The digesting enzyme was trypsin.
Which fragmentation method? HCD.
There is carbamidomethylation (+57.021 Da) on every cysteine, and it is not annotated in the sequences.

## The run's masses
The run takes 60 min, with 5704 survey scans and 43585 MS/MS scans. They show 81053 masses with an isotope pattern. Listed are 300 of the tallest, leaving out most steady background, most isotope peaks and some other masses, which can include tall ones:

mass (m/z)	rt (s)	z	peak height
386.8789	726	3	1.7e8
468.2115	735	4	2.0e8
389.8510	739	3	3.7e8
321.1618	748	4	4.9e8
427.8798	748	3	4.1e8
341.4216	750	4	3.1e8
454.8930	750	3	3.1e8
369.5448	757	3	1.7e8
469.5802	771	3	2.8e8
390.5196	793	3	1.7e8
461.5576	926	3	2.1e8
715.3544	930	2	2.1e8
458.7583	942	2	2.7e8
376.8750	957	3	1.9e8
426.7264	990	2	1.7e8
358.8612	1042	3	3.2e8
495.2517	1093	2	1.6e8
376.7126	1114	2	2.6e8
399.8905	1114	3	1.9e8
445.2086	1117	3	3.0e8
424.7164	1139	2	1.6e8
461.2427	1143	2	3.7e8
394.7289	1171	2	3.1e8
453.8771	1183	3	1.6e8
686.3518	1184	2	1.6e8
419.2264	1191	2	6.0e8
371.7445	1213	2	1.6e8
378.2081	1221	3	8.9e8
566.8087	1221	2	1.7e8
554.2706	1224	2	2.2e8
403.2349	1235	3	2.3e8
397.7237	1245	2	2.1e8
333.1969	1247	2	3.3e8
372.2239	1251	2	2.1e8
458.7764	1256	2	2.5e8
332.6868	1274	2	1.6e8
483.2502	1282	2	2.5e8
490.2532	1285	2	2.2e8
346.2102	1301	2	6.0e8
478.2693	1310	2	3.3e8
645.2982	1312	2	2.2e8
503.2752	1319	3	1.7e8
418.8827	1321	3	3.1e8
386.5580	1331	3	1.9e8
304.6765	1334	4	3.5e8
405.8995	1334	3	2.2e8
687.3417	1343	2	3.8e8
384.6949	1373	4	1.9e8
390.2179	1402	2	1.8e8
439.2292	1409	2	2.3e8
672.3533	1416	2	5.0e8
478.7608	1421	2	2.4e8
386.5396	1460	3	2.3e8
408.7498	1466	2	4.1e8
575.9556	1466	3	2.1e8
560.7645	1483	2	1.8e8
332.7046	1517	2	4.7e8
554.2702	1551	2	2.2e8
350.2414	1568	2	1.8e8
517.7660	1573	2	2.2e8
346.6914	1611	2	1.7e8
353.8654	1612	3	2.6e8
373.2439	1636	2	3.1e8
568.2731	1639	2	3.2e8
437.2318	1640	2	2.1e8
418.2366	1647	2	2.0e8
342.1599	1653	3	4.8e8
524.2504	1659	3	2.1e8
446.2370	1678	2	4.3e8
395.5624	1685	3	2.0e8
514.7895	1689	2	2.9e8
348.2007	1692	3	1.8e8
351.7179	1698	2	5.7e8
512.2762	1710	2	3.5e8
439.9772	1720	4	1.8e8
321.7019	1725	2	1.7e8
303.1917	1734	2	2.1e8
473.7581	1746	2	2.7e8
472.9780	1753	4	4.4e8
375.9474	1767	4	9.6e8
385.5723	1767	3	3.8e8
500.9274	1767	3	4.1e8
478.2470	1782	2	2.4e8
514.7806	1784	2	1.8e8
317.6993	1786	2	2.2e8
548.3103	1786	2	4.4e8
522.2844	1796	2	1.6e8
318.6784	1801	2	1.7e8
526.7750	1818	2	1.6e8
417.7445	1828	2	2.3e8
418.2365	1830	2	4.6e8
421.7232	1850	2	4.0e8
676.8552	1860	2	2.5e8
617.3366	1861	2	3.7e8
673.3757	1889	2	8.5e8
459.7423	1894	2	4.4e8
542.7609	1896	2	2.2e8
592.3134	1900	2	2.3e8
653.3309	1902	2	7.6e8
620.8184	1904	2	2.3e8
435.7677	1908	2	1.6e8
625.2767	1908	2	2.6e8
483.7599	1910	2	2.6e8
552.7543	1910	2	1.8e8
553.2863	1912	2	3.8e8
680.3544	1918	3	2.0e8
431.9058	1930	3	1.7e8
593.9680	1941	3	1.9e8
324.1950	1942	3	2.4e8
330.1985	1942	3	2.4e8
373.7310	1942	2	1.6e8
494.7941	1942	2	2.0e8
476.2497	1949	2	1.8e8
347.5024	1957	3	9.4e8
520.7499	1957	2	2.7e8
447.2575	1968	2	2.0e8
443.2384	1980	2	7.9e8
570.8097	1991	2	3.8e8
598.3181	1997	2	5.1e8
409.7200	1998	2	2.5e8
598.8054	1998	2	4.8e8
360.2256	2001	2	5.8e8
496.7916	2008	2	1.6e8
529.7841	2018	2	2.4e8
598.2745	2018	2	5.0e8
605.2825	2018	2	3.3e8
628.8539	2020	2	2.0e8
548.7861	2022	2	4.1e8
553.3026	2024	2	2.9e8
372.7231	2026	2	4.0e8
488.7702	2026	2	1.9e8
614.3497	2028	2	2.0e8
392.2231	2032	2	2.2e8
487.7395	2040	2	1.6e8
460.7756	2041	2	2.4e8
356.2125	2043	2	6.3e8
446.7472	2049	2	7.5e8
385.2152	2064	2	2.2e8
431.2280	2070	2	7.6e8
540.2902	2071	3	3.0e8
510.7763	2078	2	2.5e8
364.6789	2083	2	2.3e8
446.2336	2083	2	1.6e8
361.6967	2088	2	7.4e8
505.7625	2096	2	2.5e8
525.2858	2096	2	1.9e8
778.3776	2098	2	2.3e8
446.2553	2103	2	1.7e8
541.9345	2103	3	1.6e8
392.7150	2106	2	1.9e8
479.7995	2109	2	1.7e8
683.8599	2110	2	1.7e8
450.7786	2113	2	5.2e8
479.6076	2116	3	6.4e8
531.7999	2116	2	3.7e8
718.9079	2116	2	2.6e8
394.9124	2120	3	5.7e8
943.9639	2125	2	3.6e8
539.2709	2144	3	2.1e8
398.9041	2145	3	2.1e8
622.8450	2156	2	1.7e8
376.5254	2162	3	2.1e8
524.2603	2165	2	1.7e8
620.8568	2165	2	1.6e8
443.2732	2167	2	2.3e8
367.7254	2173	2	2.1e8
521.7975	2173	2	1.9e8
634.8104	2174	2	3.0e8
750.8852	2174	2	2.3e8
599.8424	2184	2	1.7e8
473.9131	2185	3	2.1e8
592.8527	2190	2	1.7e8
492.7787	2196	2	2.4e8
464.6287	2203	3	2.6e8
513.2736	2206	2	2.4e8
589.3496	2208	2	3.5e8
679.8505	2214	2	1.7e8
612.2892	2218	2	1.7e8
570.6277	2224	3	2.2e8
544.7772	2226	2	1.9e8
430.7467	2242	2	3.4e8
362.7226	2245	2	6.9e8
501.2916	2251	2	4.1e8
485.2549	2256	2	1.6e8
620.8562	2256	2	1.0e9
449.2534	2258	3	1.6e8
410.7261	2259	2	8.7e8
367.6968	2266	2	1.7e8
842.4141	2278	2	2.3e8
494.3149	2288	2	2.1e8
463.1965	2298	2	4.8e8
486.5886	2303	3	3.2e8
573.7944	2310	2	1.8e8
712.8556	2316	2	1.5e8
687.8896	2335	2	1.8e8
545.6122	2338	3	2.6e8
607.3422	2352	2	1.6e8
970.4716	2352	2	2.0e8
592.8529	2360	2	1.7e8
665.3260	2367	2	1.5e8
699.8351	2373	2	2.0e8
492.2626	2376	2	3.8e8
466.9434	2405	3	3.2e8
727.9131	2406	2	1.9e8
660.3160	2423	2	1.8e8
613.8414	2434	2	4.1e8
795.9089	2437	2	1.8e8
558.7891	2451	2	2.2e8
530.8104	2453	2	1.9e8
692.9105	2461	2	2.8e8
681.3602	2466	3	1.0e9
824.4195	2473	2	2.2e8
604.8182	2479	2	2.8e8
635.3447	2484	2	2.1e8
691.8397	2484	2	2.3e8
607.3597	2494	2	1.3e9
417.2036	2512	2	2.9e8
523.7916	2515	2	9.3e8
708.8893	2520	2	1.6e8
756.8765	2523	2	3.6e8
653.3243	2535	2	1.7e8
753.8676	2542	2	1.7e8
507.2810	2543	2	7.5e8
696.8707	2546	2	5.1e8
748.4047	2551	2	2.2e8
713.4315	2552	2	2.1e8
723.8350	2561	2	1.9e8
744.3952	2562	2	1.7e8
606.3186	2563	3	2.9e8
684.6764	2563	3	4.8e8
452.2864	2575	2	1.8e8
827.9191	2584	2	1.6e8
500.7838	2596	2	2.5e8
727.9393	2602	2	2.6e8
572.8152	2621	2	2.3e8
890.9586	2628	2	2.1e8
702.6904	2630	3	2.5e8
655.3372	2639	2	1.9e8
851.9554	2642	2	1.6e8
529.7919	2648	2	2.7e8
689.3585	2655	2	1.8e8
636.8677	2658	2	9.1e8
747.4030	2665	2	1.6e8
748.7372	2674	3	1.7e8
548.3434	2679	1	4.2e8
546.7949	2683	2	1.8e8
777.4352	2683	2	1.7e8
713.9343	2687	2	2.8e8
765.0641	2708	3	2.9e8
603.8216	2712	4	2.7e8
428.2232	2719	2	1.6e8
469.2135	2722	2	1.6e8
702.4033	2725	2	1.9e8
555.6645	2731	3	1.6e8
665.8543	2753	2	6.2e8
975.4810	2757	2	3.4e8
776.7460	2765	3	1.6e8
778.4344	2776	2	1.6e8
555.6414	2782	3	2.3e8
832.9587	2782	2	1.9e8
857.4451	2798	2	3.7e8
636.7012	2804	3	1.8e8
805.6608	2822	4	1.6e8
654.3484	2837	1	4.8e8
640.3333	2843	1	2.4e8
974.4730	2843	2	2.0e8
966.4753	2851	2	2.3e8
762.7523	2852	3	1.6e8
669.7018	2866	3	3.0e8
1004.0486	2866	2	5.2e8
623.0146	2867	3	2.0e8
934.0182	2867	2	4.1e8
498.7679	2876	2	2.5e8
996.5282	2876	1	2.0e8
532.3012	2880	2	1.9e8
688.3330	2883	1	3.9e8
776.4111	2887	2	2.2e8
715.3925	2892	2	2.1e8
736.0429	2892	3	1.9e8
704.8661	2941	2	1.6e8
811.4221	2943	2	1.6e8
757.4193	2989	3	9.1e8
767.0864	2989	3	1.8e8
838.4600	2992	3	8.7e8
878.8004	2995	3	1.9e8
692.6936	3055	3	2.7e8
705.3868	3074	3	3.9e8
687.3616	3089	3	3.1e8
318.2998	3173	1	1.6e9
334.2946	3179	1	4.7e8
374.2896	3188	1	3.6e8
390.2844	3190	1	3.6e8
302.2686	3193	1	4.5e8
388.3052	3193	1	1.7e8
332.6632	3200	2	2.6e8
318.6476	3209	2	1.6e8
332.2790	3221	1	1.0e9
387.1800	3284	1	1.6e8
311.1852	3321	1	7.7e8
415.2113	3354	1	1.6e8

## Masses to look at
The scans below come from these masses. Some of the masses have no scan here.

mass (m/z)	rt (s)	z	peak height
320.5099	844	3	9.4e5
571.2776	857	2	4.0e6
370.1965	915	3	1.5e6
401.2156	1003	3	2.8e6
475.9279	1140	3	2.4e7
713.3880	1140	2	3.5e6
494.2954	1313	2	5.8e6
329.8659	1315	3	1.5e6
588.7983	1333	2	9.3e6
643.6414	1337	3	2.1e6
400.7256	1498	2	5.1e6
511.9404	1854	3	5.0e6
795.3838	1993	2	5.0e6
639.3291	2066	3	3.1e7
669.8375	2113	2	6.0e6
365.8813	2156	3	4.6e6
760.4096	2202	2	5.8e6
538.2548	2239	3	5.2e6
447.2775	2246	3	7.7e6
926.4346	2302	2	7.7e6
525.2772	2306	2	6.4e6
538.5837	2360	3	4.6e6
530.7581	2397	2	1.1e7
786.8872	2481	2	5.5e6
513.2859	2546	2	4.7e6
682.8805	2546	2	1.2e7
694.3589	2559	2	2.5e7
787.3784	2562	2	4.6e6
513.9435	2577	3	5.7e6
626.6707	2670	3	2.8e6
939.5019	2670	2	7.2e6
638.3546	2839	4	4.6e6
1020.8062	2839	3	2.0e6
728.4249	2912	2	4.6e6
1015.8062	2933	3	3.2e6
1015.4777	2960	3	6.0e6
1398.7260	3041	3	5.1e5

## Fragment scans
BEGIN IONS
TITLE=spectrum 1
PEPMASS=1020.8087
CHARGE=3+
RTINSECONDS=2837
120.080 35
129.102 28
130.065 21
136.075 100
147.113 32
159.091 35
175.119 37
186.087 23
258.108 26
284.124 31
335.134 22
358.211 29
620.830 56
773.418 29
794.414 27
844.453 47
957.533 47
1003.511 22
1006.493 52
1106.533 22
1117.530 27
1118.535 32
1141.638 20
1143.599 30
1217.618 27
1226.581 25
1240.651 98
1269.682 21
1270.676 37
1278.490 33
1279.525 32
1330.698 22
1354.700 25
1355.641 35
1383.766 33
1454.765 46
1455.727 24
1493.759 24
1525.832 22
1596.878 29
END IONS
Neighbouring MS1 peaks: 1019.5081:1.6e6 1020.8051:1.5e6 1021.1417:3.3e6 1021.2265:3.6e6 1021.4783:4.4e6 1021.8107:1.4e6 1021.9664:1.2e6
Best hit: YGNLFDM(+15.99)YEEITDVNPGELANEINGVK [very likely]
Explained peaks: 120.08 = imm F | 129.10 = y1-H2O | 136.08 = imm Y | 147.11 = y1 | 186.09 = int. AN | 284.12 = int. PGE | 335.13 = b3 | 620.83 = y12 2+ | 773.42 = y7 | 844.45 = y8 | 957.53 = y9 | 1143.60 = y11 | 1240.65 = y12 | 1278.49 = b10 | 1354.70 = y13

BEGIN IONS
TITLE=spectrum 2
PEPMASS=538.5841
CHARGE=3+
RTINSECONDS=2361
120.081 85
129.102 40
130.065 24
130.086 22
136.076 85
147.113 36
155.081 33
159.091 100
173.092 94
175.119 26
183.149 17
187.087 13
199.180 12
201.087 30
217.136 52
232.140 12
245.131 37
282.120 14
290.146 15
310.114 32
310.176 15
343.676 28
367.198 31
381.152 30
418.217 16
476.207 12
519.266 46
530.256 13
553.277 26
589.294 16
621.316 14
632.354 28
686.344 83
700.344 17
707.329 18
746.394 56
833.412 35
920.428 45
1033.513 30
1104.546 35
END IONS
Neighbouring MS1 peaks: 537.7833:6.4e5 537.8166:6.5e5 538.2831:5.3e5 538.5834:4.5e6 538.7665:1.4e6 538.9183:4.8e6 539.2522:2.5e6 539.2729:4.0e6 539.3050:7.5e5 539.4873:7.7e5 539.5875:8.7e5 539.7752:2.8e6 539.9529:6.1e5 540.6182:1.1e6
Best hit: AEN(+0.98)GHAIGYFWGYK [very likely]
Explained peaks: 120.08 = imm F | 129.10 = y1-H2O | 130.09 = y1-NH3 | 136.08 = imm Y | 147.11 = y1 | 159.09 = imm W | 173.09 = a2 | 201.09 = b2 | 310.11 = int. N(+0.98)GH | 310.18 = y2 | 367.20 = y3 | 381.15 = int. N(+0.98)GHA | 553.28 = y4 | 700.34 = y5 | 707.33 = y12 2+ | 920.43 = y7 | 1033.51 = y8 | 1104.55 = y9

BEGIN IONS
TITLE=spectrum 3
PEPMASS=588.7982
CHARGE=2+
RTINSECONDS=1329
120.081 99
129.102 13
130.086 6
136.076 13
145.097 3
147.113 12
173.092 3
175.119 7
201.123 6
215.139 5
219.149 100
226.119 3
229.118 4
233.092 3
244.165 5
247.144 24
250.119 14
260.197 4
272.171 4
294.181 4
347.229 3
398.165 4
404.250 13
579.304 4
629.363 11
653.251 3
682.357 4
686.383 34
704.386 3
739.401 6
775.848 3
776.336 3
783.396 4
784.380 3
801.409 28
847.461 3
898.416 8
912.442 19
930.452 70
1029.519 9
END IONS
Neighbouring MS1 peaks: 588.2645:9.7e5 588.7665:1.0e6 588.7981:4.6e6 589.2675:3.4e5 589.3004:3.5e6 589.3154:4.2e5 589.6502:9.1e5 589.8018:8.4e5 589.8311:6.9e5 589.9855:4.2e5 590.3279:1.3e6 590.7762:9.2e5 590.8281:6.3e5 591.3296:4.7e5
Best hit: FVEDGPQGSIK [near certain]
Explained peaks: 120.08 = imm F | 129.10 = y1-H2O | 130.09 = y1-NH3 | 147.11 = y1 | 201.12 = int. SI | 219.15 = a2 | 226.12 = int. PQ | 229.12 = int. VE | 247.14 = b2 | 260.20 = y2 | 347.23 = y3 | 398.17 = int. DGPQ | 404.25 = y4 | 629.36 = y6 | 686.38 = y7 | 783.40 = y8-H2O | 784.38 = y8-NH3 | 801.41 = y8 | 912.44 = y9-H2O | 930.45 = y9 | 1029.52 = y10

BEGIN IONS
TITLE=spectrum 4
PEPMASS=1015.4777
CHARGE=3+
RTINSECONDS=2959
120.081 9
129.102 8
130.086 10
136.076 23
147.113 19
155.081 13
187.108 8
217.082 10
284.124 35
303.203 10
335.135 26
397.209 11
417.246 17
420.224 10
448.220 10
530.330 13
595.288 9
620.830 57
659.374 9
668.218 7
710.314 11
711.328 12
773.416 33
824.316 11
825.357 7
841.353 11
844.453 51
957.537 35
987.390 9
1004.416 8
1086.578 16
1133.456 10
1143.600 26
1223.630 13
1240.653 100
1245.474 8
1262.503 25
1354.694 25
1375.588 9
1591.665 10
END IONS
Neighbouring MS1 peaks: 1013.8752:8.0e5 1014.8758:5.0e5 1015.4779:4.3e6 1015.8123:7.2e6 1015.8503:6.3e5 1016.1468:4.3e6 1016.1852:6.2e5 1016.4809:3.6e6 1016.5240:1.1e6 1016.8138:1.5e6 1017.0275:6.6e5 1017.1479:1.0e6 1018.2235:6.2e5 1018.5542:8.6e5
Against scan 1, the neutral mass is about 15.99 Da lighter. The peaks in common include that scan's y1, y7, y8, y9, y11, y12, y12 2+ and y13. Shifted by that mass: that scan's b10 to 1262.50.
Best hit: YGNLFDMYEEITDVNPGELANEINGVK [near certain]
Explained peaks: 120.08 = imm F | 129.10 = y1-H2O | 130.09 = y1-NH3 | 136.08 = imm Y | 147.11 = y1 | 155.08 = int. PG | 217.08 = int. TD | 284.12 = int. PGE | 303.20 = y3 | 335.14 = b3 | 397.21 = int. PGEL | 417.25 = y4 | 420.22 = a4 | 448.22 = b4 | 530.33 = y5 | 595.29 = b5 | 620.83 = y12 2+ | 659.37 = y6 | 710.31 = b6 | 773.42 = y7 | 841.35 = b7 | 844.45 = y8 | 957.54 = y9 | 987.39 = b8-NH3 | 1004.42 = b8 | 1086.58 = y10 | 1133.46 = b9 | 1143.60 = y11 | 1223.63 = y12-NH3 | 1240.65 = y12 | 1245.47 = b10-NH3 | 1262.50 = b10 | 1354.69 = y13 | 1375.59 = b11 | 1591.67 = b13

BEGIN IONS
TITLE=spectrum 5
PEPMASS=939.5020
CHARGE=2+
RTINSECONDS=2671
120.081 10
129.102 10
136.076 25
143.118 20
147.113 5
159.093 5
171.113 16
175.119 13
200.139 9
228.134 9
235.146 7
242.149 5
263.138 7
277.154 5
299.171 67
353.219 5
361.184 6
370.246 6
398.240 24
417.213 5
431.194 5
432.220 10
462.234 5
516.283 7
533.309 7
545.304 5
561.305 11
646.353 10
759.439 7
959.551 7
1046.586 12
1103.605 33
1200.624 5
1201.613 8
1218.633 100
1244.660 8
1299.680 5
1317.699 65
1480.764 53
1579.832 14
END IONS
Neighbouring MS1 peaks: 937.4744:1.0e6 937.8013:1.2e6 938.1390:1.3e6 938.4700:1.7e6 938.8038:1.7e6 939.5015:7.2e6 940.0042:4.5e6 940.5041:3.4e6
Best hit: GLQVYVN(+0.98)GSSLLTIAGER [near certain]
Explained peaks: 136.08 = imm Y | 143.12 = a2 | 171.11 = b2 | 175.12 = y1 | 200.14 = int. QV-CO | 228.13 = int. QV | 235.15 = int. VY-CO | 242.15 = int. LQ | 263.14 = int. VY | 299.17 = b3 | 361.18 = y3 | 370.25 = a4 | 398.24 = b4 | 432.22 = y4 | 533.31 = a5 | 545.30 = y5 | 561.31 = b5 | 646.35 = y6 | 759.44 = y7 | 959.55 = y9 | 1046.59 = y10 | 1103.61 = y11 | 1200.62 = y12-H2O | 1201.61 = y12-NH3 | 1218.63 = y12 | 1299.68 = y13-H2O | 1317.70 = y13 | 1480.76 = y14 | 1579.83 = y15

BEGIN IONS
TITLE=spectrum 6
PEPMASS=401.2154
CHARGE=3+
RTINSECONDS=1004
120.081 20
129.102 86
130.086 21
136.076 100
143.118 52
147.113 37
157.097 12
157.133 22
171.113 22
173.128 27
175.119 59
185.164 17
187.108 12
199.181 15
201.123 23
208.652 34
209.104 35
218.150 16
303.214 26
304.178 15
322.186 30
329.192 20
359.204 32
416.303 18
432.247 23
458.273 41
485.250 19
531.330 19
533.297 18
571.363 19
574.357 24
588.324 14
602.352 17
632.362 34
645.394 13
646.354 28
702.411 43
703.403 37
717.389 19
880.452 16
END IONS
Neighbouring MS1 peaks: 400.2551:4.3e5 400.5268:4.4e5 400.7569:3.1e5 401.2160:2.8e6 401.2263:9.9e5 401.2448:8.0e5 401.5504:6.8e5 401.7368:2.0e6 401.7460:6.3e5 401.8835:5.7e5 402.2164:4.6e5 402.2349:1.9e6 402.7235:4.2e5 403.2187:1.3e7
Best hit: HAIYADDLKR [near certain]
Explained peaks: 136.08 = imm Y | 175.12 = y1 | 208.65 = y3 2+ | 209.10 = b2 | 303.21 = y2 | 304.18 = b3-H2O | 322.19 = b3 | 359.20 = y6 2+ | 416.30 = y3 | 485.25 = b4 | 531.33 = y4 | 646.35 = y5 | 717.39 = y6 | 880.45 = y7

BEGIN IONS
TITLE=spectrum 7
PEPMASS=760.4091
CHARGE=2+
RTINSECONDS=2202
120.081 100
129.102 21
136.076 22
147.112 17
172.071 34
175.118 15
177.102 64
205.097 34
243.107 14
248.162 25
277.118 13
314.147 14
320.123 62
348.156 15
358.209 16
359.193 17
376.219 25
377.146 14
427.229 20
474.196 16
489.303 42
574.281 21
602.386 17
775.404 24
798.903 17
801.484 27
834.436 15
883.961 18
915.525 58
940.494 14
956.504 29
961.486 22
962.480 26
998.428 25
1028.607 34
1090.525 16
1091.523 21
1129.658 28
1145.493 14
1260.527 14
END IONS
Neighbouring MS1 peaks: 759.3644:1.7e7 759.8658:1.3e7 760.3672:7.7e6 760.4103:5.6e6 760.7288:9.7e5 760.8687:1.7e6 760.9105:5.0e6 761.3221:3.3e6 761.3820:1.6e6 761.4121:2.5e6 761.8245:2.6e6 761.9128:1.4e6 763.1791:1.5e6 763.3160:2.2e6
Best hit: GFDATINAQIIQTK [near certain]
Explained peaks: 120.08 = imm F | 129.10 = y1-H2O | 147.11 = y1 | 177.10 = a2 | 205.10 = b2 | 248.16 = y2 | 314.15 = int. NAQ | 320.12 = b3 | 358.21 = y3-H2O | 359.19 = y3-NH3 | 376.22 = y3 | 427.23 = int. INAQ | 474.20 = b5-H2O | 489.30 = y4 | 602.39 = y5 | 801.48 = y7 | 915.53 = y8 | 1028.61 = y9 | 1129.66 = y10

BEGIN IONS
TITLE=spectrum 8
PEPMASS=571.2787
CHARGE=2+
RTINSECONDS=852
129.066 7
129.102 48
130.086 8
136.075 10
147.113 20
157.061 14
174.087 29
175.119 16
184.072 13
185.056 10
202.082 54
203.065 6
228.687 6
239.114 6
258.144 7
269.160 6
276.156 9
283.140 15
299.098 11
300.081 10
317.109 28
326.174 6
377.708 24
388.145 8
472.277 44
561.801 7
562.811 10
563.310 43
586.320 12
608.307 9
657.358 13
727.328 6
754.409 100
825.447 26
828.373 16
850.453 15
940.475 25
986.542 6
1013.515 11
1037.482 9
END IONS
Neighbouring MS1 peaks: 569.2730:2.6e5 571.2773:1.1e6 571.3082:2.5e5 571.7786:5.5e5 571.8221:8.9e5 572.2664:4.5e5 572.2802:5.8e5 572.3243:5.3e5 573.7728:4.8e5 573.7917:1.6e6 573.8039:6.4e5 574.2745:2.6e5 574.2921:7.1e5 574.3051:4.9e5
Best hit: NSDAPANPVEK [near certain]
Explained peaks: 129.10 = y1-H2O | 130.09 = y1-NH3 | 147.11 = y1 | 174.09 = a2 | 184.07 = b2-H2O | 185.06 = b2-NH3 | 202.08 = b2 | 203.07 = int. SD | 258.14 = y2-H2O | 276.16 = y2 | 283.14 = int. PAN | 299.10 = b3-H2O | 300.08 = b3-NH3 | 317.11 = b3 | 377.71 = y7 2+ | 388.15 = b4 | 472.28 = y4 | 586.32 = y5 | 608.31 = int. PANPVE | 657.36 = y6 | 754.41 = y7 | 825.45 = y8 | 940.48 = y9

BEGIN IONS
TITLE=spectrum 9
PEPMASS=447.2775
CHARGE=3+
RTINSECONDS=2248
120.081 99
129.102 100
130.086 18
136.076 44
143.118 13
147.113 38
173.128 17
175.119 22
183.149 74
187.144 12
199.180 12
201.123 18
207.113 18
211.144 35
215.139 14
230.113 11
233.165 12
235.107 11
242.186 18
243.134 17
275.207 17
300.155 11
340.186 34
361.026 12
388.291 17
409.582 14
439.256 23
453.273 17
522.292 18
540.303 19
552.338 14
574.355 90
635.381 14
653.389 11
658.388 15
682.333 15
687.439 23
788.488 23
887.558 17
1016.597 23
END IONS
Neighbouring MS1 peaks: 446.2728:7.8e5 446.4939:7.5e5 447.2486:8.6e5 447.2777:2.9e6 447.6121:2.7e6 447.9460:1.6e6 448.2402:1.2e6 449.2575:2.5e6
Best hit: LPIEVTIGELKK [near certain]
Explained peaks: 129.10 = y1-H2O | 130.09 = y1-NH3 | 147.11 = y1 | 173.13 = int. VT-CO | 183.15 = a2 | 187.14 = int. TI-CO | 201.12 = int. VT | 211.14 = b2 | 215.14 = int. TI | 242.19 = int. LK | 243.13 = int. IE | 275.21 = y2 | 300.16 = int. IGE | 340.19 = int. PIE | 388.29 = y3 | 409.58 = y11 3+ | 439.26 = int. PIEV | 453.27 = b4 | 540.30 = int. PIEVT | 552.34 = b5 | 574.36 = y5 | 635.38 = b6-H2O | 653.39 = b6 | 687.44 = y6 | 788.49 = y7 | 887.56 = y8 | 1016.60 = y9

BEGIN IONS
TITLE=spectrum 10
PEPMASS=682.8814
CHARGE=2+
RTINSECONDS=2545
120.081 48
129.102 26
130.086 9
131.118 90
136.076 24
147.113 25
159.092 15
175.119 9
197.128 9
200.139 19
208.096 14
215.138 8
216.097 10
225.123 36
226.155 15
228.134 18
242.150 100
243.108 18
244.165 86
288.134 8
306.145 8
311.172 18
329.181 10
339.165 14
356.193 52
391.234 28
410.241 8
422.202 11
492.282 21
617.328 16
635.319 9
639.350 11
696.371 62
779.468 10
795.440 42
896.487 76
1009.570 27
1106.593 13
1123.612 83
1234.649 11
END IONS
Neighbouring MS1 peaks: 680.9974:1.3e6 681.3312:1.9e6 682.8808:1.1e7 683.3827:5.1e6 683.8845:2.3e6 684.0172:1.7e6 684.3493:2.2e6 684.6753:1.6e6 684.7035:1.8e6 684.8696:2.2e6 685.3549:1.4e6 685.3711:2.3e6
Best hit: LQNLTVGFTFPK [near certain]
Explained peaks: 120.08 = imm F | 129.10 = y1-H2O | 130.09 = y1-NH3 | 147.11 = y1 | 197.13 = int. LT-H2O | 200.14 = int. NL-CO | 215.14 = int. LT | 225.12 = b2-NH3 | 226.16 = y2-H2O | 228.13 = int. NL | 242.15 = b2 | 243.11 = int. QN | 244.17 = y2 | 288.13 = int. GFT-H2O | 306.15 = int. GFT | 311.17 = int. NLT-H2O | 329.18 = int. NLT | 339.17 = b3-NH3 | 356.19 = b3 | 391.23 = y3 | 492.28 = y4 | 639.35 = y5 | 696.37 = y6 | 795.44 = y7 | 896.49 = y8 | 1009.57 = y9 | 1106.59 = y10-NH3 | 1123.61 = y10 | 1234.65 = y11-NH3

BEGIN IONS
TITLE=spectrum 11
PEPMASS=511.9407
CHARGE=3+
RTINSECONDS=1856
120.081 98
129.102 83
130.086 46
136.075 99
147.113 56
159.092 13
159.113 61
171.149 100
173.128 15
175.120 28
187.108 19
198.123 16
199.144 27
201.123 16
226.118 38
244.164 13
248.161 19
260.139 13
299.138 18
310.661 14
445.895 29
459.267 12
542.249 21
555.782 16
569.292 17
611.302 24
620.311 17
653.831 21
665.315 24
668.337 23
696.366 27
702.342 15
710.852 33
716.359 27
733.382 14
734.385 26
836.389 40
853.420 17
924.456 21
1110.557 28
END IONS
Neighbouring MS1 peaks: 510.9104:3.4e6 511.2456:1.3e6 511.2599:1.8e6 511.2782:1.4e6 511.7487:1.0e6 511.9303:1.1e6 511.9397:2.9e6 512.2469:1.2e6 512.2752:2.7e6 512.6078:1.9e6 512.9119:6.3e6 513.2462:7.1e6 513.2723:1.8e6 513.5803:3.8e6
Best hit: VVPQSVAHFYSATK [near certain]
Explained peaks: 120.08 = imm F | 129.10 = y1-H2O | 130.09 = y1-NH3 | 136.08 = imm Y | 147.11 = y1 | 159.11 = int. SV-CO | 171.15 = a2 | 187.11 = int. SV | 198.12 = int. PQ-CO | 199.14 = b2 | 226.12 = int. PQ | 248.16 = y2 | 445.90 = y12 3+ | 555.78 = y10 2+ | 569.29 = y5 | 611.30 = y11-NH3 2+ | 620.31 = int. PQSVAH | 668.34 = y12 2+ | 716.36 = y6 | 836.39 = y7-NH3 | 853.42 = y7 | 924.46 = y8 | 1110.56 = y10

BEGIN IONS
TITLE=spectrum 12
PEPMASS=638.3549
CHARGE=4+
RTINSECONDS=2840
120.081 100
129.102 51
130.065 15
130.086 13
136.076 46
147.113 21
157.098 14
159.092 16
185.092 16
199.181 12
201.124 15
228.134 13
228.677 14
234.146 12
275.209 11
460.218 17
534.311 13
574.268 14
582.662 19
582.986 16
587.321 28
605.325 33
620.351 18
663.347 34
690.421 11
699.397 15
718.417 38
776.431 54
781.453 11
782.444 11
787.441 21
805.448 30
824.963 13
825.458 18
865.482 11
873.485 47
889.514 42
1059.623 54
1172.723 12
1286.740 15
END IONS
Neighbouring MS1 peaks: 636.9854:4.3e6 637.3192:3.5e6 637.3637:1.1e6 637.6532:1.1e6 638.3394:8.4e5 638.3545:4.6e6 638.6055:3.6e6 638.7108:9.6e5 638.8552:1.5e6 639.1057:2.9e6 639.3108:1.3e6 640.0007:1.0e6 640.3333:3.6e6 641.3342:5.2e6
Best hit: KLDFTLSPSFQNLGLLIEQMKK [near certain]
Explained peaks: 120.08 = imm F | 129.10 = y1-H2O | 130.09 = y1-NH3 | 147.11 = y1 | 157.10 = int. SP-CO | 185.09 = int. SP | 201.12 = int. LS | 228.13 = int. NL | 275.21 = y2 | 460.22 = int. PSFQ | 534.31 = y4 | 582.66 = y15 3+ | 587.32 = b5-H2O | 605.33 = b5 | 663.35 = y5 | 690.42 = a6 | 699.40 = y12-NH3 2+ | 718.42 = b6 | 776.43 = y6 | 781.45 = y13 2+ | 787.44 = b7-H2O | 805.45 = b7 | 824.96 = y14 2+ | 825.46 = y14 2+ isotope | 873.49 = y15 2+ | 889.51 = y7 | 1059.62 = y9 | 1172.72 = y10 | 1286.74 = y11

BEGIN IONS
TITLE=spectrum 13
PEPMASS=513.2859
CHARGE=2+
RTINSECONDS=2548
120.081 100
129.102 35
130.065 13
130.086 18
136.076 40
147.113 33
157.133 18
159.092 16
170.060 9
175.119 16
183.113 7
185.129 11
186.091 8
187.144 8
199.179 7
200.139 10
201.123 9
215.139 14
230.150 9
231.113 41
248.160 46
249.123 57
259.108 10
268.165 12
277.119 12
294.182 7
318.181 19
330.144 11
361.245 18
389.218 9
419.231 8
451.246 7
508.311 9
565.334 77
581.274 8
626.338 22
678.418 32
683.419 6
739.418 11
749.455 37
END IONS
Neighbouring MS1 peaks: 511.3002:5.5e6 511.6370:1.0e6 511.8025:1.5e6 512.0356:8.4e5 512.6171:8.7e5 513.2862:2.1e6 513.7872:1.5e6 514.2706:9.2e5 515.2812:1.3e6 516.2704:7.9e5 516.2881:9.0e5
Best hit: EFALGFITK [near certain]
Explained peaks: 120.08 = imm F | 129.10 = y1-H2O | 130.09 = y1-NH3 | 147.11 = y1 | 157.13 = int. AL-CO | 185.13 = int. AL | 187.14 = int. IT-CO | 215.14 = int. IT | 230.15 = y2-H2O | 248.16 = y2 | 249.12 = a2 | 259.11 = b2-H2O | 277.12 = b2 | 318.18 = int. LGF | 330.14 = b3-H2O | 361.25 = y3 | 389.22 = int. FALG | 419.23 = int. GFIT | 508.31 = y4 | 565.33 = y5 | 678.42 = y6 | 749.46 = y7

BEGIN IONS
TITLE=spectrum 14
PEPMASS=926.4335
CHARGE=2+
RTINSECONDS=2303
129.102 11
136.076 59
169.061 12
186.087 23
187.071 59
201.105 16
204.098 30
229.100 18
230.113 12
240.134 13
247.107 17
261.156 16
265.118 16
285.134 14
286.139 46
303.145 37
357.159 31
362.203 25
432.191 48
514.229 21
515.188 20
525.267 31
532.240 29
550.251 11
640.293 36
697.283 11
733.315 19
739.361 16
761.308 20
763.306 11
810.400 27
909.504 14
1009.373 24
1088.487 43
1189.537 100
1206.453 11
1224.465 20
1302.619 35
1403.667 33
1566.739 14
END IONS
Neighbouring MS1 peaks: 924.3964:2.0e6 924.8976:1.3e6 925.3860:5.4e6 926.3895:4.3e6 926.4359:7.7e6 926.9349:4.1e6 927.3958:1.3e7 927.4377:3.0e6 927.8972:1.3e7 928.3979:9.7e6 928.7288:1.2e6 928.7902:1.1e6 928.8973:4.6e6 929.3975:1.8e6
Best hit: EGVYTITYDAVDYTGGK [near certain]
Explained peaks: 129.10 = y1-H2O | 136.08 = imm Y | 169.06 = b2-H2O | 187.07 = b2 | 247.11 = int. YT-H2O | 261.16 = y3 | 265.12 = int. YT | 286.14 = b3 | 362.20 = y4 | 525.27 = y5 | 532.24 = b5-H2O | 550.25 = b5 | 640.29 = y6 | 739.36 = y7 | 810.40 = y8 | 1088.49 = y10 | 1189.54 = y11 | 1302.62 = y12 | 1403.67 = y13 | 1566.74 = y14

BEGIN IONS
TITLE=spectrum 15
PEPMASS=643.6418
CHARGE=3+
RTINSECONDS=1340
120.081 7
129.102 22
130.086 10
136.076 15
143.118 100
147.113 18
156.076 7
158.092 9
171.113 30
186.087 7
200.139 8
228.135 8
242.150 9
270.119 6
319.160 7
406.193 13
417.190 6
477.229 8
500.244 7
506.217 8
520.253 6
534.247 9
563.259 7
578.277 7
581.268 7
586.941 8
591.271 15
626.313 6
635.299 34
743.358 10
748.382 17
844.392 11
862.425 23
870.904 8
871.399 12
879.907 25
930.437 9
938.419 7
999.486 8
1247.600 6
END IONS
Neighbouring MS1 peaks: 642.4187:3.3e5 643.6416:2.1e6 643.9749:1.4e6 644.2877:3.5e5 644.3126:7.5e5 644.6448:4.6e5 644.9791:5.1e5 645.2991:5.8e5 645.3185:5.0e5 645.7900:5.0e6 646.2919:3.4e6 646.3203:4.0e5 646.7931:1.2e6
Best hit: GIASDHTTFHNLGTASGDK [near certain]
Explained peaks: 120.08 = imm F | 129.10 = y1-H2O | 130.09 = y1-NH3 | 143.12 = a2 | 147.11 = y1 | 171.11 = b2 | 200.14 = int. NL-CO | 228.14 = int. NL | 242.15 = b3 | 319.16 = y3 | 406.19 = y4 | 477.23 = y5 | 500.24 = y10 2+ | 534.25 = b10 2+ | 563.26 = b6-H2O | 578.28 = y6 | 581.27 = b6 | 586.94 = y17 3+ | 591.27 = b11 2+ | 635.30 = y7 | 743.36 = y14 2+ | 748.38 = y8 | 844.39 = y16 2+ | 862.43 = y9 | 870.90 = y17-H2O 2+ | 871.40 = y17-NH3 2+ | 879.91 = y17 2+ | 930.44 = b9 | 999.49 = y10 | 1247.60 = y12

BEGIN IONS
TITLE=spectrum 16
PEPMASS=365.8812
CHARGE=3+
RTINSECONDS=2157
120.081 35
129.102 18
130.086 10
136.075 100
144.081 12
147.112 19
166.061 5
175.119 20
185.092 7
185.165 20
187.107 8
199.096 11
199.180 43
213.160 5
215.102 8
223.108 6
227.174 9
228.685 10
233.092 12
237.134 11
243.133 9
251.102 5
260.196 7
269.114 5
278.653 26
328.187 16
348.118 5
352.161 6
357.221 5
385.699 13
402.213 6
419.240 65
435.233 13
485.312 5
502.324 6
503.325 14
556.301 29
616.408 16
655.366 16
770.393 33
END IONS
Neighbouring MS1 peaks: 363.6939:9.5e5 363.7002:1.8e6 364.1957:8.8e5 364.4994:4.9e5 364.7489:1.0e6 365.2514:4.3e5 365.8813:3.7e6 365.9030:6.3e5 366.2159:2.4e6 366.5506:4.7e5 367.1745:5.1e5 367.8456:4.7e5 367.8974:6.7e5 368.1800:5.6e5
Best hit: LLVDVHPFR [near certain]
Explained peaks: 120.08 = imm F | 175.12 = y1 | 185.17 = int. LV-CO | 187.11 = int. VD-CO | 199.18 = a2 | 213.16 = int. LV | 215.10 = int. VD | 227.17 = b2 | 237.13 = int. VH | 278.65 = y4 2+ | 328.19 = y5 2+ | 352.16 = int. DVH | 385.70 = y6 2+ | 402.21 = y3-NH3 | 419.24 = y3 | 435.23 = y7 2+ | 556.30 = y4 | 655.37 = y5 | 770.39 = y6

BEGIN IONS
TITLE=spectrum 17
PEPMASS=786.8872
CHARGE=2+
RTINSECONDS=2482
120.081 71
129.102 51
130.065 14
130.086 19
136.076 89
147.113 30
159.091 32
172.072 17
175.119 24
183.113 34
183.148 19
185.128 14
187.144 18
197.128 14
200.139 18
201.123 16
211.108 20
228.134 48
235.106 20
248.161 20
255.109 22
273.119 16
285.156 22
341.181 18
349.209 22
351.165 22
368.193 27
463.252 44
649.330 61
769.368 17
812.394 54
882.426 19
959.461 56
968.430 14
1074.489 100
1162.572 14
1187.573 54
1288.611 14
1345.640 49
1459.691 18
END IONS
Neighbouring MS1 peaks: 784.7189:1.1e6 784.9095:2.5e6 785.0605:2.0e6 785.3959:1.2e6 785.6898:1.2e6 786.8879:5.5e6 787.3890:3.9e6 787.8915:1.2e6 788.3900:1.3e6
Best hit: INGTLDFYWNTTK [near certain]
Explained peaks: 120.08 = imm F | 129.10 = y1-H2O | 130.09 = y1-NH3 | 136.08 = imm Y | 147.11 = y1 | 159.09 = imm W | 172.07 = int. NG | 200.14 = a2 | 211.11 = b2-NH3 | 228.13 = b2 | 248.16 = y2 | 255.11 = int. NGT-H2O | 273.12 = int. NGT | 285.16 = b3 | 349.21 = y3 | 368.19 = b4-H2O | 463.25 = y4 | 649.33 = y5 | 812.39 = y6 | 959.46 = y7 | 1074.49 = y8 | 1187.57 = y9 | 1288.61 = y10 | 1345.64 = y11 | 1459.69 = y12

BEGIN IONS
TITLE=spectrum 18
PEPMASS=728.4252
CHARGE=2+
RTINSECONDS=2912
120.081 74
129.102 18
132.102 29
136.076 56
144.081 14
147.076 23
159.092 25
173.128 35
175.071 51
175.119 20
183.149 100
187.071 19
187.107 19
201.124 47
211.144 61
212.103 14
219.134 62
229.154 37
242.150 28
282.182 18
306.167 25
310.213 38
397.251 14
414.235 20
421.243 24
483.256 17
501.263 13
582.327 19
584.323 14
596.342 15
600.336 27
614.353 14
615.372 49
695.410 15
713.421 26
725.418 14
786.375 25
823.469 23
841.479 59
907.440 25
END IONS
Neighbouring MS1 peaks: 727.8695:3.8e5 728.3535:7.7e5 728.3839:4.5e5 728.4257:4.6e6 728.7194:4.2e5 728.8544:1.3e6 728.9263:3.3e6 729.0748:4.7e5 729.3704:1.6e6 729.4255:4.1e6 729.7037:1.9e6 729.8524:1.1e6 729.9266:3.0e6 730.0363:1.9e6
Best hit: VSLQTALQPIVSSL [near certain]
Explained peaks: 132.10 = y1 | 187.11 = b2 | 201.12 = y2-H2O | 219.13 = y2 | 282.18 = b3-H2O | 306.17 = y3 | 310.21 = int. PIV | 414.24 = int. LQTA | 582.33 = b6-H2O | 600.34 = b6 | 615.37 = y6 | 695.41 = b7-H2O | 713.42 = b7 | 725.42 = y7-H2O | 823.47 = b8-H2O | 841.48 = b8

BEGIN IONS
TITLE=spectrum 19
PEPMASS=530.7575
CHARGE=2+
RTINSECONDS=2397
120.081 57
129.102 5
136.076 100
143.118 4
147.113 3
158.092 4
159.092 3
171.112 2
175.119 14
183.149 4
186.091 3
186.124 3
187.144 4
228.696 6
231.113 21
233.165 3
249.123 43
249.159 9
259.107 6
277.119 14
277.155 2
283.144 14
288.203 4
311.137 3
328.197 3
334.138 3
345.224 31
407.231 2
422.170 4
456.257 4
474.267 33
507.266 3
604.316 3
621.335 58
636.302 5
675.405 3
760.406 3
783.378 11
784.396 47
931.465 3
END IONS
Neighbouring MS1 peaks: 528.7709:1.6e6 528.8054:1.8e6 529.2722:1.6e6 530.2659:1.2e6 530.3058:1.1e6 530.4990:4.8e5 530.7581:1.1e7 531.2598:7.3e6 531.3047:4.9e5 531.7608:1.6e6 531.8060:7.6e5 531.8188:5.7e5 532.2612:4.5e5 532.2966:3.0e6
Best hit: EFYFEGIR [near certain]
Explained peaks: 120.08 = imm F | 136.08 = imm Y | 143.12 = int. GI-CO | 158.09 = y1-NH3 | 171.11 = int. GI | 175.12 = y1 | 249.12 = a2 | 259.11 = b2-H2O | 277.12 = b2 | 283.14 = int. FY-CO | 288.20 = y2 | 311.14 = int. FY | 328.20 = y3-NH3 | 334.14 = int. FEG | 345.22 = y3 | 422.17 = b3-H2O | 456.26 = y4-H2O | 474.27 = y4 | 621.34 = y5 | 784.40 = y6 | 931.47 = y7

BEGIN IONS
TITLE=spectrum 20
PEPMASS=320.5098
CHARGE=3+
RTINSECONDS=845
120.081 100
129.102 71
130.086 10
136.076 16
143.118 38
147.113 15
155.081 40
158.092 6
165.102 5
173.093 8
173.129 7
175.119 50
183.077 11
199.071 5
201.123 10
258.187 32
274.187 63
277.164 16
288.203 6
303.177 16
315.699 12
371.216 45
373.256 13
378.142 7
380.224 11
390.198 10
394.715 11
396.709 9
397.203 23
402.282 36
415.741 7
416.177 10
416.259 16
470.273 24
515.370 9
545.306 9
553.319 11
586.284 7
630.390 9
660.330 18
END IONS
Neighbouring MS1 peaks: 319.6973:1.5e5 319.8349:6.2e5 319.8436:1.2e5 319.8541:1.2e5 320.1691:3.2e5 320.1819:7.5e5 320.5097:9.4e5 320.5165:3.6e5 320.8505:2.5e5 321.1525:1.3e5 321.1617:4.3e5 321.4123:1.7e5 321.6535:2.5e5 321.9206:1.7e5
Best hit: EAEDLKVR [near certain]
Explained peaks: 158.09 = y1-NH3 | 173.09 = a2 | 175.12 = y1 | 183.08 = b2-H2O | 258.19 = y4 2+ | 274.19 = y2 | 315.70 = y5 2+ | 371.22 = y6-H2O 2+ | 380.22 = y6 2+ | 402.28 = y3 | 415.74 = y7 2+ | 515.37 = y4 | 630.39 = y5

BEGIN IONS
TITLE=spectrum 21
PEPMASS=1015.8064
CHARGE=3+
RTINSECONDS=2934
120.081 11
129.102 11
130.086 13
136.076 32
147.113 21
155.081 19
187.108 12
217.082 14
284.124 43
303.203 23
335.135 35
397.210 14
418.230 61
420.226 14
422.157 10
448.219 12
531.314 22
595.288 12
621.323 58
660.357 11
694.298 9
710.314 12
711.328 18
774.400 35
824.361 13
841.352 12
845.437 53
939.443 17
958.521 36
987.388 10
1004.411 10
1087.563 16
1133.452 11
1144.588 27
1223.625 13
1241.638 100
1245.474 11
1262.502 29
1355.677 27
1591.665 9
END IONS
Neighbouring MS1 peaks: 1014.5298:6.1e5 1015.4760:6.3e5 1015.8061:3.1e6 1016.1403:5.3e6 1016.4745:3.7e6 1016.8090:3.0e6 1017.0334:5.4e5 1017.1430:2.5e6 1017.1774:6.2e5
Relative to scan 4, the neutral mass is about 0.99 Da heavier. Shared peaks include that scan's b6, b7, b8, b9, b10, b13, y1 and y3. Shifted by that mass: that scan's y4 to 418.23, y5 to 531.31, y6 to 660.36, y7 to 774.40, y8 to 845.44.
Best hit: YGNLFDMYEEITDVNPGELANEIN(+0.98)GVK [near certain]
Explained peaks: 120.08 = imm F | 129.10 = y1-H2O | 130.09 = y1-NH3 | 136.08 = imm Y | 147.11 = y1 | 155.08 = int. PG | 217.08 = int. TD | 284.12 = int. PGE | 303.20 = y3 | 335.14 = b3 | 397.21 = int. PGEL | 418.23 = y4 | 420.23 = a4 | 422.16 = int. YEE | 448.22 = b4 | 531.31 = y5 | 595.29 = b5 | 621.32 = y12 2+ | 660.36 = y6 | 710.31 = b6 | 774.40 = y7 | 841.35 = b7 | 845.44 = y8 | 958.52 = y9 | 987.39 = b8-NH3 | 1004.41 = b8 | 1087.56 = y10 | 1133.45 = b9 | 1144.59 = y11 | 1223.63 = y12-H2O | 1241.64 = y12 | 1245.47 = b10-NH3 | 1262.50 = b10 | 1355.68 = y13 | 1591.67 = b13

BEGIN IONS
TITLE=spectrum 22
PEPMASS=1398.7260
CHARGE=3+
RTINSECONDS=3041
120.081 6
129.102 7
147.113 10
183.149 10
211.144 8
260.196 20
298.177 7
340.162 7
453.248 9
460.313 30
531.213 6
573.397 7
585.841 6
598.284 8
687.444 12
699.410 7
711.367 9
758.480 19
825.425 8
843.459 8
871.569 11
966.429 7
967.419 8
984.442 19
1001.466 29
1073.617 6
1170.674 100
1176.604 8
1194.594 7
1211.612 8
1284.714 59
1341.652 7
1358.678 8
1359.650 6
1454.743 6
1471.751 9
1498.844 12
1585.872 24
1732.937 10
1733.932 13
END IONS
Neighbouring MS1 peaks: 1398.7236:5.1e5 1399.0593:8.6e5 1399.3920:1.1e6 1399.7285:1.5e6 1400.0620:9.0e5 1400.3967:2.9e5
Best hit: GVNSINSSNQPLFILDGSPISSSFFSTLNPSDIANITVLK [very likely]
Explained peaks: 120.08 = imm F | 129.10 = a2 | 147.11 = y1 | 183.15 = int. PL-CO | 211.14 = int. PL | 260.20 = y2 | 298.18 = int. SPI | 340.16 = b4-H2O | 453.25 = b5-H2O | 460.31 = y4 | 573.40 = y5 | 585.84 = y11 2+ | 598.28 = int. PSDIAN | 687.44 = y6 | 699.41 = y13 2+ | 758.48 = y7 | 871.57 = y8 | 984.44 = b10-NH3 | 1001.47 = b10 | 1073.62 = y10 | 1170.67 = y11 | 1194.59 = b12-NH3 | 1211.61 = b12 | 1284.71 = y12 | 1341.65 = b13-NH3 | 1358.68 = b13 | 1454.74 = b14-NH3 | 1471.75 = b14 | 1498.84 = y14 | 1585.87 = y15 | 1732.94 = y16 | 1733.93 = y16 isotope

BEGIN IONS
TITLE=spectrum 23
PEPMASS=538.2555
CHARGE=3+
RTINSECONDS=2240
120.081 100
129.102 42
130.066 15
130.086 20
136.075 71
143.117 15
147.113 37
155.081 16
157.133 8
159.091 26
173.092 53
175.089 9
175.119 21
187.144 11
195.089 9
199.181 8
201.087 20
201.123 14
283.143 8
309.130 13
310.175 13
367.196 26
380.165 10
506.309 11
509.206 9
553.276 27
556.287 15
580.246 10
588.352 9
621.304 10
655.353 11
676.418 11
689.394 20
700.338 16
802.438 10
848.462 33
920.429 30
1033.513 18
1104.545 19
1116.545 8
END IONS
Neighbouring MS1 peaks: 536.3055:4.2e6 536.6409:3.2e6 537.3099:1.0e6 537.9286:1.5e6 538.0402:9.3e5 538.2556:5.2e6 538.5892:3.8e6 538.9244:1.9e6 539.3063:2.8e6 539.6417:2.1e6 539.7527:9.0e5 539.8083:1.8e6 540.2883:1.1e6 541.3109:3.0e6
Against scan 2, this peptide measures about 0.99 Da lighter. Shared peaks include scan 2's y1, y2, y3, y4, y5, y7, y8 and y9.
Best hit: AENGHAIGYFWGYK [near certain]
Explained peaks: 120.08 = imm F | 129.10 = y1-H2O | 130.09 = y1-NH3 | 136.08 = imm Y | 147.11 = y1 | 159.09 = imm W | 173.09 = a2 | 195.09 = int. GH | 201.09 = b2 | 309.13 = int. NGH | 310.18 = y2 | 367.20 = y3 | 380.17 = int. NGHA | 509.21 = b5 | 553.28 = y4 | 580.25 = b6 | 621.30 = y10 2+ | 700.34 = y5 | 920.43 = y7 | 1033.51 = y8 | 1104.55 = y9

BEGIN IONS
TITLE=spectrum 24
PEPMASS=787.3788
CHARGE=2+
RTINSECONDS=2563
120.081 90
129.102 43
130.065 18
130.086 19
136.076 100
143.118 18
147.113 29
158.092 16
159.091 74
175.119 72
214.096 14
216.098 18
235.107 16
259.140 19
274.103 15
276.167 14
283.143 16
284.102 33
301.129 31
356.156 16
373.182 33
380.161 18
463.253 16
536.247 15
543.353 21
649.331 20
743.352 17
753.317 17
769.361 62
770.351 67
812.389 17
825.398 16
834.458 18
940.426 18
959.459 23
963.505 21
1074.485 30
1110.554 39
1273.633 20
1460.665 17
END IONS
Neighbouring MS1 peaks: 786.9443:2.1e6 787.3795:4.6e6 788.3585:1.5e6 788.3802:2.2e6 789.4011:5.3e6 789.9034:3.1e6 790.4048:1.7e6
Relative to scan 17, this peptide measures about 0.98 Da heavier. Shared peaks include scan 17's y1, y4, y5, y6, y7 and y8. Shifted by that mass: that scan's y12 to 1460.67.
Best hit: IN(+0.98)GTLDFYWNTTK [near certain]
Explained peaks: 120.08 = imm F | 129.10 = y1-H2O | 130.09 = y1-NH3 | 136.08 = imm Y | 147.11 = y1 | 159.09 = imm W | 274.10 = int. N(+0.98)GT | 463.25 = y4 | 649.33 = y5 | 812.39 = y6 | 959.46 = y7 | 1074.49 = y8 | 1460.67 = y12

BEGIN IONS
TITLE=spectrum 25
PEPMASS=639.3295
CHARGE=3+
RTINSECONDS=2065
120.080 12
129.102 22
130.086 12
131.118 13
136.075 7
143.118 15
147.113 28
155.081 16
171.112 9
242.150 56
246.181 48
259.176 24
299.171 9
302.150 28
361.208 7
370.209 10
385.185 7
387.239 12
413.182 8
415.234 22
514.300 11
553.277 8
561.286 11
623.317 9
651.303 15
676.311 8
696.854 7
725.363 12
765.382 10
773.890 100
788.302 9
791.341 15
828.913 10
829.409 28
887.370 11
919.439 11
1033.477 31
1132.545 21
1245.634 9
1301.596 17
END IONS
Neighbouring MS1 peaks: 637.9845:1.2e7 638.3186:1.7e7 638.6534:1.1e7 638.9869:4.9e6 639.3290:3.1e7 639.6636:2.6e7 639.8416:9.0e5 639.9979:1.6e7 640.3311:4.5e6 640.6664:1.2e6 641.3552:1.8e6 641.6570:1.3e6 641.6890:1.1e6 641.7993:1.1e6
Best hit: AGLQPGFLVNKDDAEDVK [near certain]
Explained peaks: 120.08 = imm F | 129.10 = y1-H2O | 130.09 = y1-NH3 | 143.12 = int. GL-CO | 147.11 = y1 | 155.08 = int. PG | 171.11 = int. GL | 242.15 = b3 | 246.18 = y2 | 299.17 = int. GLQ | 302.15 = int. PGF | 361.21 = y3 | 370.21 = b4 | 415.23 = int. PGFL | 514.30 = int. PGFLV | 561.29 = y5 | 623.32 = y11 2+ | 676.31 = y6 | 696.85 = y12 2+ | 725.36 = y13 2+ | 765.38 = y14-NH3 2+ | 773.89 = y14 2+ | 791.34 = y7 | 828.91 = y15-H2O 2+ | 829.41 = y15-NH3 2+ | 919.44 = y8 | 1033.48 = y9 | 1132.55 = y10 | 1245.63 = y11

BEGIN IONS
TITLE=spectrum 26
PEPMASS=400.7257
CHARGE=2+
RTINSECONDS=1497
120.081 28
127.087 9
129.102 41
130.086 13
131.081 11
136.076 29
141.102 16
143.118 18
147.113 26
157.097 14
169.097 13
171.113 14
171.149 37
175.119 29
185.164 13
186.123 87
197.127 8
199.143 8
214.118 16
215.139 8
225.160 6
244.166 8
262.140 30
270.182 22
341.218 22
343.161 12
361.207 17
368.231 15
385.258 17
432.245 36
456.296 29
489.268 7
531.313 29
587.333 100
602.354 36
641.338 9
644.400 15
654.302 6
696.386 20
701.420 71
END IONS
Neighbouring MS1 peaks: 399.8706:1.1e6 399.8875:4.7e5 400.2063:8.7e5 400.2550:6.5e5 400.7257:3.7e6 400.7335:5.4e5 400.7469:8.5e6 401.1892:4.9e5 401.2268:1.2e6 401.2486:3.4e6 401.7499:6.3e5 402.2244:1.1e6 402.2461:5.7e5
Best hit: NVMAPLR [very likely]
Explained peaks: 175.12 = y1 | 186.12 = a2 | 214.12 = b2 | 368.23 = y3-NH3 | 385.26 = y3 | 456.30 = y4 | 587.33 = y5

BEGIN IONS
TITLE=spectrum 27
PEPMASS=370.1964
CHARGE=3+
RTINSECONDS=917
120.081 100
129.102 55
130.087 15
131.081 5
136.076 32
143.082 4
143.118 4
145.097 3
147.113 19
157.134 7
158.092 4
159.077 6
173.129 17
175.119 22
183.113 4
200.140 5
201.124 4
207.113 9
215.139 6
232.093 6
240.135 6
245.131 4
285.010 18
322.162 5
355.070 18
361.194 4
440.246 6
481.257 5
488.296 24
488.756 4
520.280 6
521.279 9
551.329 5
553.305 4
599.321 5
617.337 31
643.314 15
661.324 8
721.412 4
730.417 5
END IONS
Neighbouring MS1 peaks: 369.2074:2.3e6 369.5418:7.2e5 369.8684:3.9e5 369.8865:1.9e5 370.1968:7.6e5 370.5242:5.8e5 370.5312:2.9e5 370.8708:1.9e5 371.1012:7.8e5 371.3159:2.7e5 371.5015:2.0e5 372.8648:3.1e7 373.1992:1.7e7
Best hit: FSGSIEGAGKR [near certain]
Explained peaks: 120.08 = imm F | 158.09 = y1-NH3 | 173.13 = int. SI-CO | 175.12 = y1 | 183.11 = int. SI-H2O | 201.12 = int. SI | 207.11 = a2 | 232.09 = int. SGS | 481.26 = y10 2+ | 488.30 = y5 | 599.32 = y6-H2O | 617.34 = y6 | 730.42 = y7

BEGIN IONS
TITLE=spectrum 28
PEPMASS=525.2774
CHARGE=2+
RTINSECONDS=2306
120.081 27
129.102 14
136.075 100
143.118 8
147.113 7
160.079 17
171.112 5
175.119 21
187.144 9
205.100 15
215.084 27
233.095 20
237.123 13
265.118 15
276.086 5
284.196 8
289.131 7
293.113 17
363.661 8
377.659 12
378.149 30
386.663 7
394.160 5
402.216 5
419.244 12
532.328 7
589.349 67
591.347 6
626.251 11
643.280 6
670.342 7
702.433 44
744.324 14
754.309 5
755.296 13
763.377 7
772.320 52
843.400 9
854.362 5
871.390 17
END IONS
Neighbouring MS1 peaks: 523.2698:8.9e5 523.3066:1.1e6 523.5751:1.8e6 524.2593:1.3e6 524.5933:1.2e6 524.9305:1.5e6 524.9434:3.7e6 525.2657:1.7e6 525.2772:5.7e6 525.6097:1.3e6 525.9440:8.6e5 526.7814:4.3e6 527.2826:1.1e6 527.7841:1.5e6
Best hit: unassigned

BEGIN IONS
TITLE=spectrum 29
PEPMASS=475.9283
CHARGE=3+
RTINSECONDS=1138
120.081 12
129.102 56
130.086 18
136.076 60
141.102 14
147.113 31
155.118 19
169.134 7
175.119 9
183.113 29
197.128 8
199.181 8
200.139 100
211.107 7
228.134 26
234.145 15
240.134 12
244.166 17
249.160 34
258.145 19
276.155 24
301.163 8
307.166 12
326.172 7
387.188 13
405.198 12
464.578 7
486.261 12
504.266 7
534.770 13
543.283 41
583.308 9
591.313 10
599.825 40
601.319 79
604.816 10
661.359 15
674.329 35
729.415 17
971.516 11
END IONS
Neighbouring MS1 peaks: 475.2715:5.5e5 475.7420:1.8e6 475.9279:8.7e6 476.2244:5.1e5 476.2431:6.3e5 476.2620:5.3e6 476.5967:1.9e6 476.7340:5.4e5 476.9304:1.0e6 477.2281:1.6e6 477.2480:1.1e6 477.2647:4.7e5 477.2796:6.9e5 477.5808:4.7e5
Best hit: NLLNNQKPVEEK [near certain]
Explained peaks: 129.10 = y1-H2O | 130.09 = y1-NH3 | 147.11 = y1 | 169.13 = int. PV-CO | 197.13 = int. PV | 200.14 = a2 | 211.11 = b2-NH3 | 228.13 = b2 | 258.15 = y2-H2O | 276.16 = y2 | 301.16 = y5 2+ | 326.17 = int. PVE | 387.19 = y3-H2O | 405.20 = y3 | 486.26 = y8 2+ | 504.27 = y4 | 534.77 = y9-NH3 2+ | 543.28 = y9 2+ | 583.31 = y5-H2O | 591.31 = y10-NH3 2+ | 599.83 = y10 2+ | 601.32 = y5 | 729.42 = y6 | 971.52 = y8

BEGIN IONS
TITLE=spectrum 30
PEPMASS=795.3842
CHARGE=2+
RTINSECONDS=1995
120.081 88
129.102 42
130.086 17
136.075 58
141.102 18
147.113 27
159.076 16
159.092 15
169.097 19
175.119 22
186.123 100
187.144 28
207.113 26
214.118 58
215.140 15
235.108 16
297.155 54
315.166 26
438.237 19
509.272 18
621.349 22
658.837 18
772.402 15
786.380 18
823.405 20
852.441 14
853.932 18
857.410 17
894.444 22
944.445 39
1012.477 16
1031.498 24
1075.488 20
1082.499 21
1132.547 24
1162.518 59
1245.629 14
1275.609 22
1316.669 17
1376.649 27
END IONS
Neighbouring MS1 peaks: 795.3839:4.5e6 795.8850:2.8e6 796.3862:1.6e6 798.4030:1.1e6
Best hit: NVTLSMSANYAYQK [near certain]
Explained peaks: 129.10 = y1-H2O | 130.09 = y1-NH3 | 136.08 = imm Y | 147.11 = y1 | 159.08 = int. SA | 186.12 = a2 | 187.14 = int. TL-CO | 207.11 = int. YA-CO | 214.12 = b2 | 215.14 = int. TL | 235.11 = int. YA | 297.16 = b3-H2O | 315.17 = b3 | 438.24 = y3 | 509.27 = y4 | 786.38 = y6 | 857.41 = y7 | 944.45 = y8 | 1075.49 = y9 | 1162.52 = y10 | 1275.61 = y11 | 1376.65 = y12

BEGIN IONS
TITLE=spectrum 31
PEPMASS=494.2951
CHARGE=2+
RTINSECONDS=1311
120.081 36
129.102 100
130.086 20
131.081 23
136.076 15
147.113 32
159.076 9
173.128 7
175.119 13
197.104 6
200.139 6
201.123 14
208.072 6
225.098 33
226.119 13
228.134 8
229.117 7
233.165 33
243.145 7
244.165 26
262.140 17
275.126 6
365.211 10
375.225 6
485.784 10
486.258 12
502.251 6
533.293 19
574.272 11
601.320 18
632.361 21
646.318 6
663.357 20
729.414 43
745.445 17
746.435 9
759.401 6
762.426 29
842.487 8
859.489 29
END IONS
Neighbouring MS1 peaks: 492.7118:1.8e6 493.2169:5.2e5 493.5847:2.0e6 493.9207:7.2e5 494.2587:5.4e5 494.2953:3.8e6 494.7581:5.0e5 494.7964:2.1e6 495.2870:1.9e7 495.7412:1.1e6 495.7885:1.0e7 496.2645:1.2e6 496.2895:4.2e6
Best hit: KNIVSALDK [near certain]
Explained peaks: 129.10 = y1-H2O | 130.09 = y1-NH3 | 147.11 = y1 | 226.12 = b2-NH3 | 243.15 = b2 | 262.14 = y2 | 375.23 = y3 | 485.78 = precursor-NH3 2+ | 533.29 = y5 | 632.36 = y6 | 745.45 = y7 | 859.49 = y8

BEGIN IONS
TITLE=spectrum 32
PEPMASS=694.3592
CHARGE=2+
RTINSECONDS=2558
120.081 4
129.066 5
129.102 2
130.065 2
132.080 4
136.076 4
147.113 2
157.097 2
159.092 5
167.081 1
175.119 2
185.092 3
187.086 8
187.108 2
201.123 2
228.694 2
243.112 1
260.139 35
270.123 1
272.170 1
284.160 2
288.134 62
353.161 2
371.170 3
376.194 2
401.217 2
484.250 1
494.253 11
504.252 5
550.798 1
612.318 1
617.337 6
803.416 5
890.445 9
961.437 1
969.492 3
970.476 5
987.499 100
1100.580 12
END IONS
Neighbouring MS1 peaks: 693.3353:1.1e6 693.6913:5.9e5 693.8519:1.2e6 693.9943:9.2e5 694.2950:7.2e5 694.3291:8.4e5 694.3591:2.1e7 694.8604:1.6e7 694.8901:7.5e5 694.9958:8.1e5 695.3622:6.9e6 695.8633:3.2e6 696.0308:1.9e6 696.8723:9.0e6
Best hit: TWIPSWIQSNR [near certain]
Explained peaks: 157.10 = int. PS-CO | 159.09 = imm W | 167.08 = int. PS-H2O | 175.12 = y1 | 185.09 = int. PS | 260.14 = a2 | 270.12 = b2-H2O | 288.13 = b2 | 353.16 = int. PSW-H2O | 371.17 = int. PSW | 376.19 = y3 | 401.22 = b3 | 494.25 = y8 2+ | 504.25 = y4 | 550.80 = y9 2+ | 617.34 = y5 | 803.42 = y6 | 890.45 = y7 | 969.49 = y8-H2O | 970.48 = y8-NH3 | 987.50 = y8 | 1100.58 = y9

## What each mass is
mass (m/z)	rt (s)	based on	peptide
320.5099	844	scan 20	EAEDLKVR
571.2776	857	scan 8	NSDAPANPVEK
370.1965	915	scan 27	FSGSIEGAGKR
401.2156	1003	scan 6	HAIYADDLKR
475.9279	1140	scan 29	NLLNNQKPVEEK
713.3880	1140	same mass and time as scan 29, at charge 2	NLLNNQKPVEEK
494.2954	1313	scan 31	KNIVSALDK
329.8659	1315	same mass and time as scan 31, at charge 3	KNIVSALDK
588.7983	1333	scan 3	FVEDGPQGSIK
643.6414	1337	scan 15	GIASDHTTFHNLGTASGDK
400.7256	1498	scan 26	NVMAPLR
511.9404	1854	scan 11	VVPQSVAHFYSATK
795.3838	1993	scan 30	NVTLSMSANYAYQK
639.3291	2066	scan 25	AGLQPGFLVNKDDAEDVK
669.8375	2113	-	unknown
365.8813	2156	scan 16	LLVDVHPFR
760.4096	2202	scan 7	GFDATINAQIIQTK
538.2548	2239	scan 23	AENGHAIGYFWGYK
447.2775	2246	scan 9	LPIEVTIGELKK
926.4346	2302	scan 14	EGVYTITYDAVDYTGGK
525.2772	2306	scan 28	unknown
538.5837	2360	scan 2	AEN(+0.98)GHAIGYFWGYK
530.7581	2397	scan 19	EFYFEGIR
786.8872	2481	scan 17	INGTLDFYWNTTK
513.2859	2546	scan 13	EFALGFITK
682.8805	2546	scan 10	LQNLTVGFTFPK
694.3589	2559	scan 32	TWIPSWIQSNR
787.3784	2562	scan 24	IN(+0.98)GTLDFYWNTTK
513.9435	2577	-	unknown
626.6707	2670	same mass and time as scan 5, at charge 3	GLQVYVN(+0.98)GSSLLTIAGER
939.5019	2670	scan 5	GLQVYVN(+0.98)GSSLLTIAGER
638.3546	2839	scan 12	KLDFTLSPSFQNLGLLIEQMKK
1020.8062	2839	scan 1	YGNLFDM(+15.99)YEEITDVNPGELANEINGVK
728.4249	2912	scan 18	VSLQTALQPIVSSL
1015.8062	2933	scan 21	YGNLFDMYEEITDVNPGELANEIN(+0.98)GVK
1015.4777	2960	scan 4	YGNLFDMYEEITDVNPGELANEINGVK
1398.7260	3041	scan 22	GVNSINSSNQPLFILDGSPISSSFFSTLNPSDIANITVLK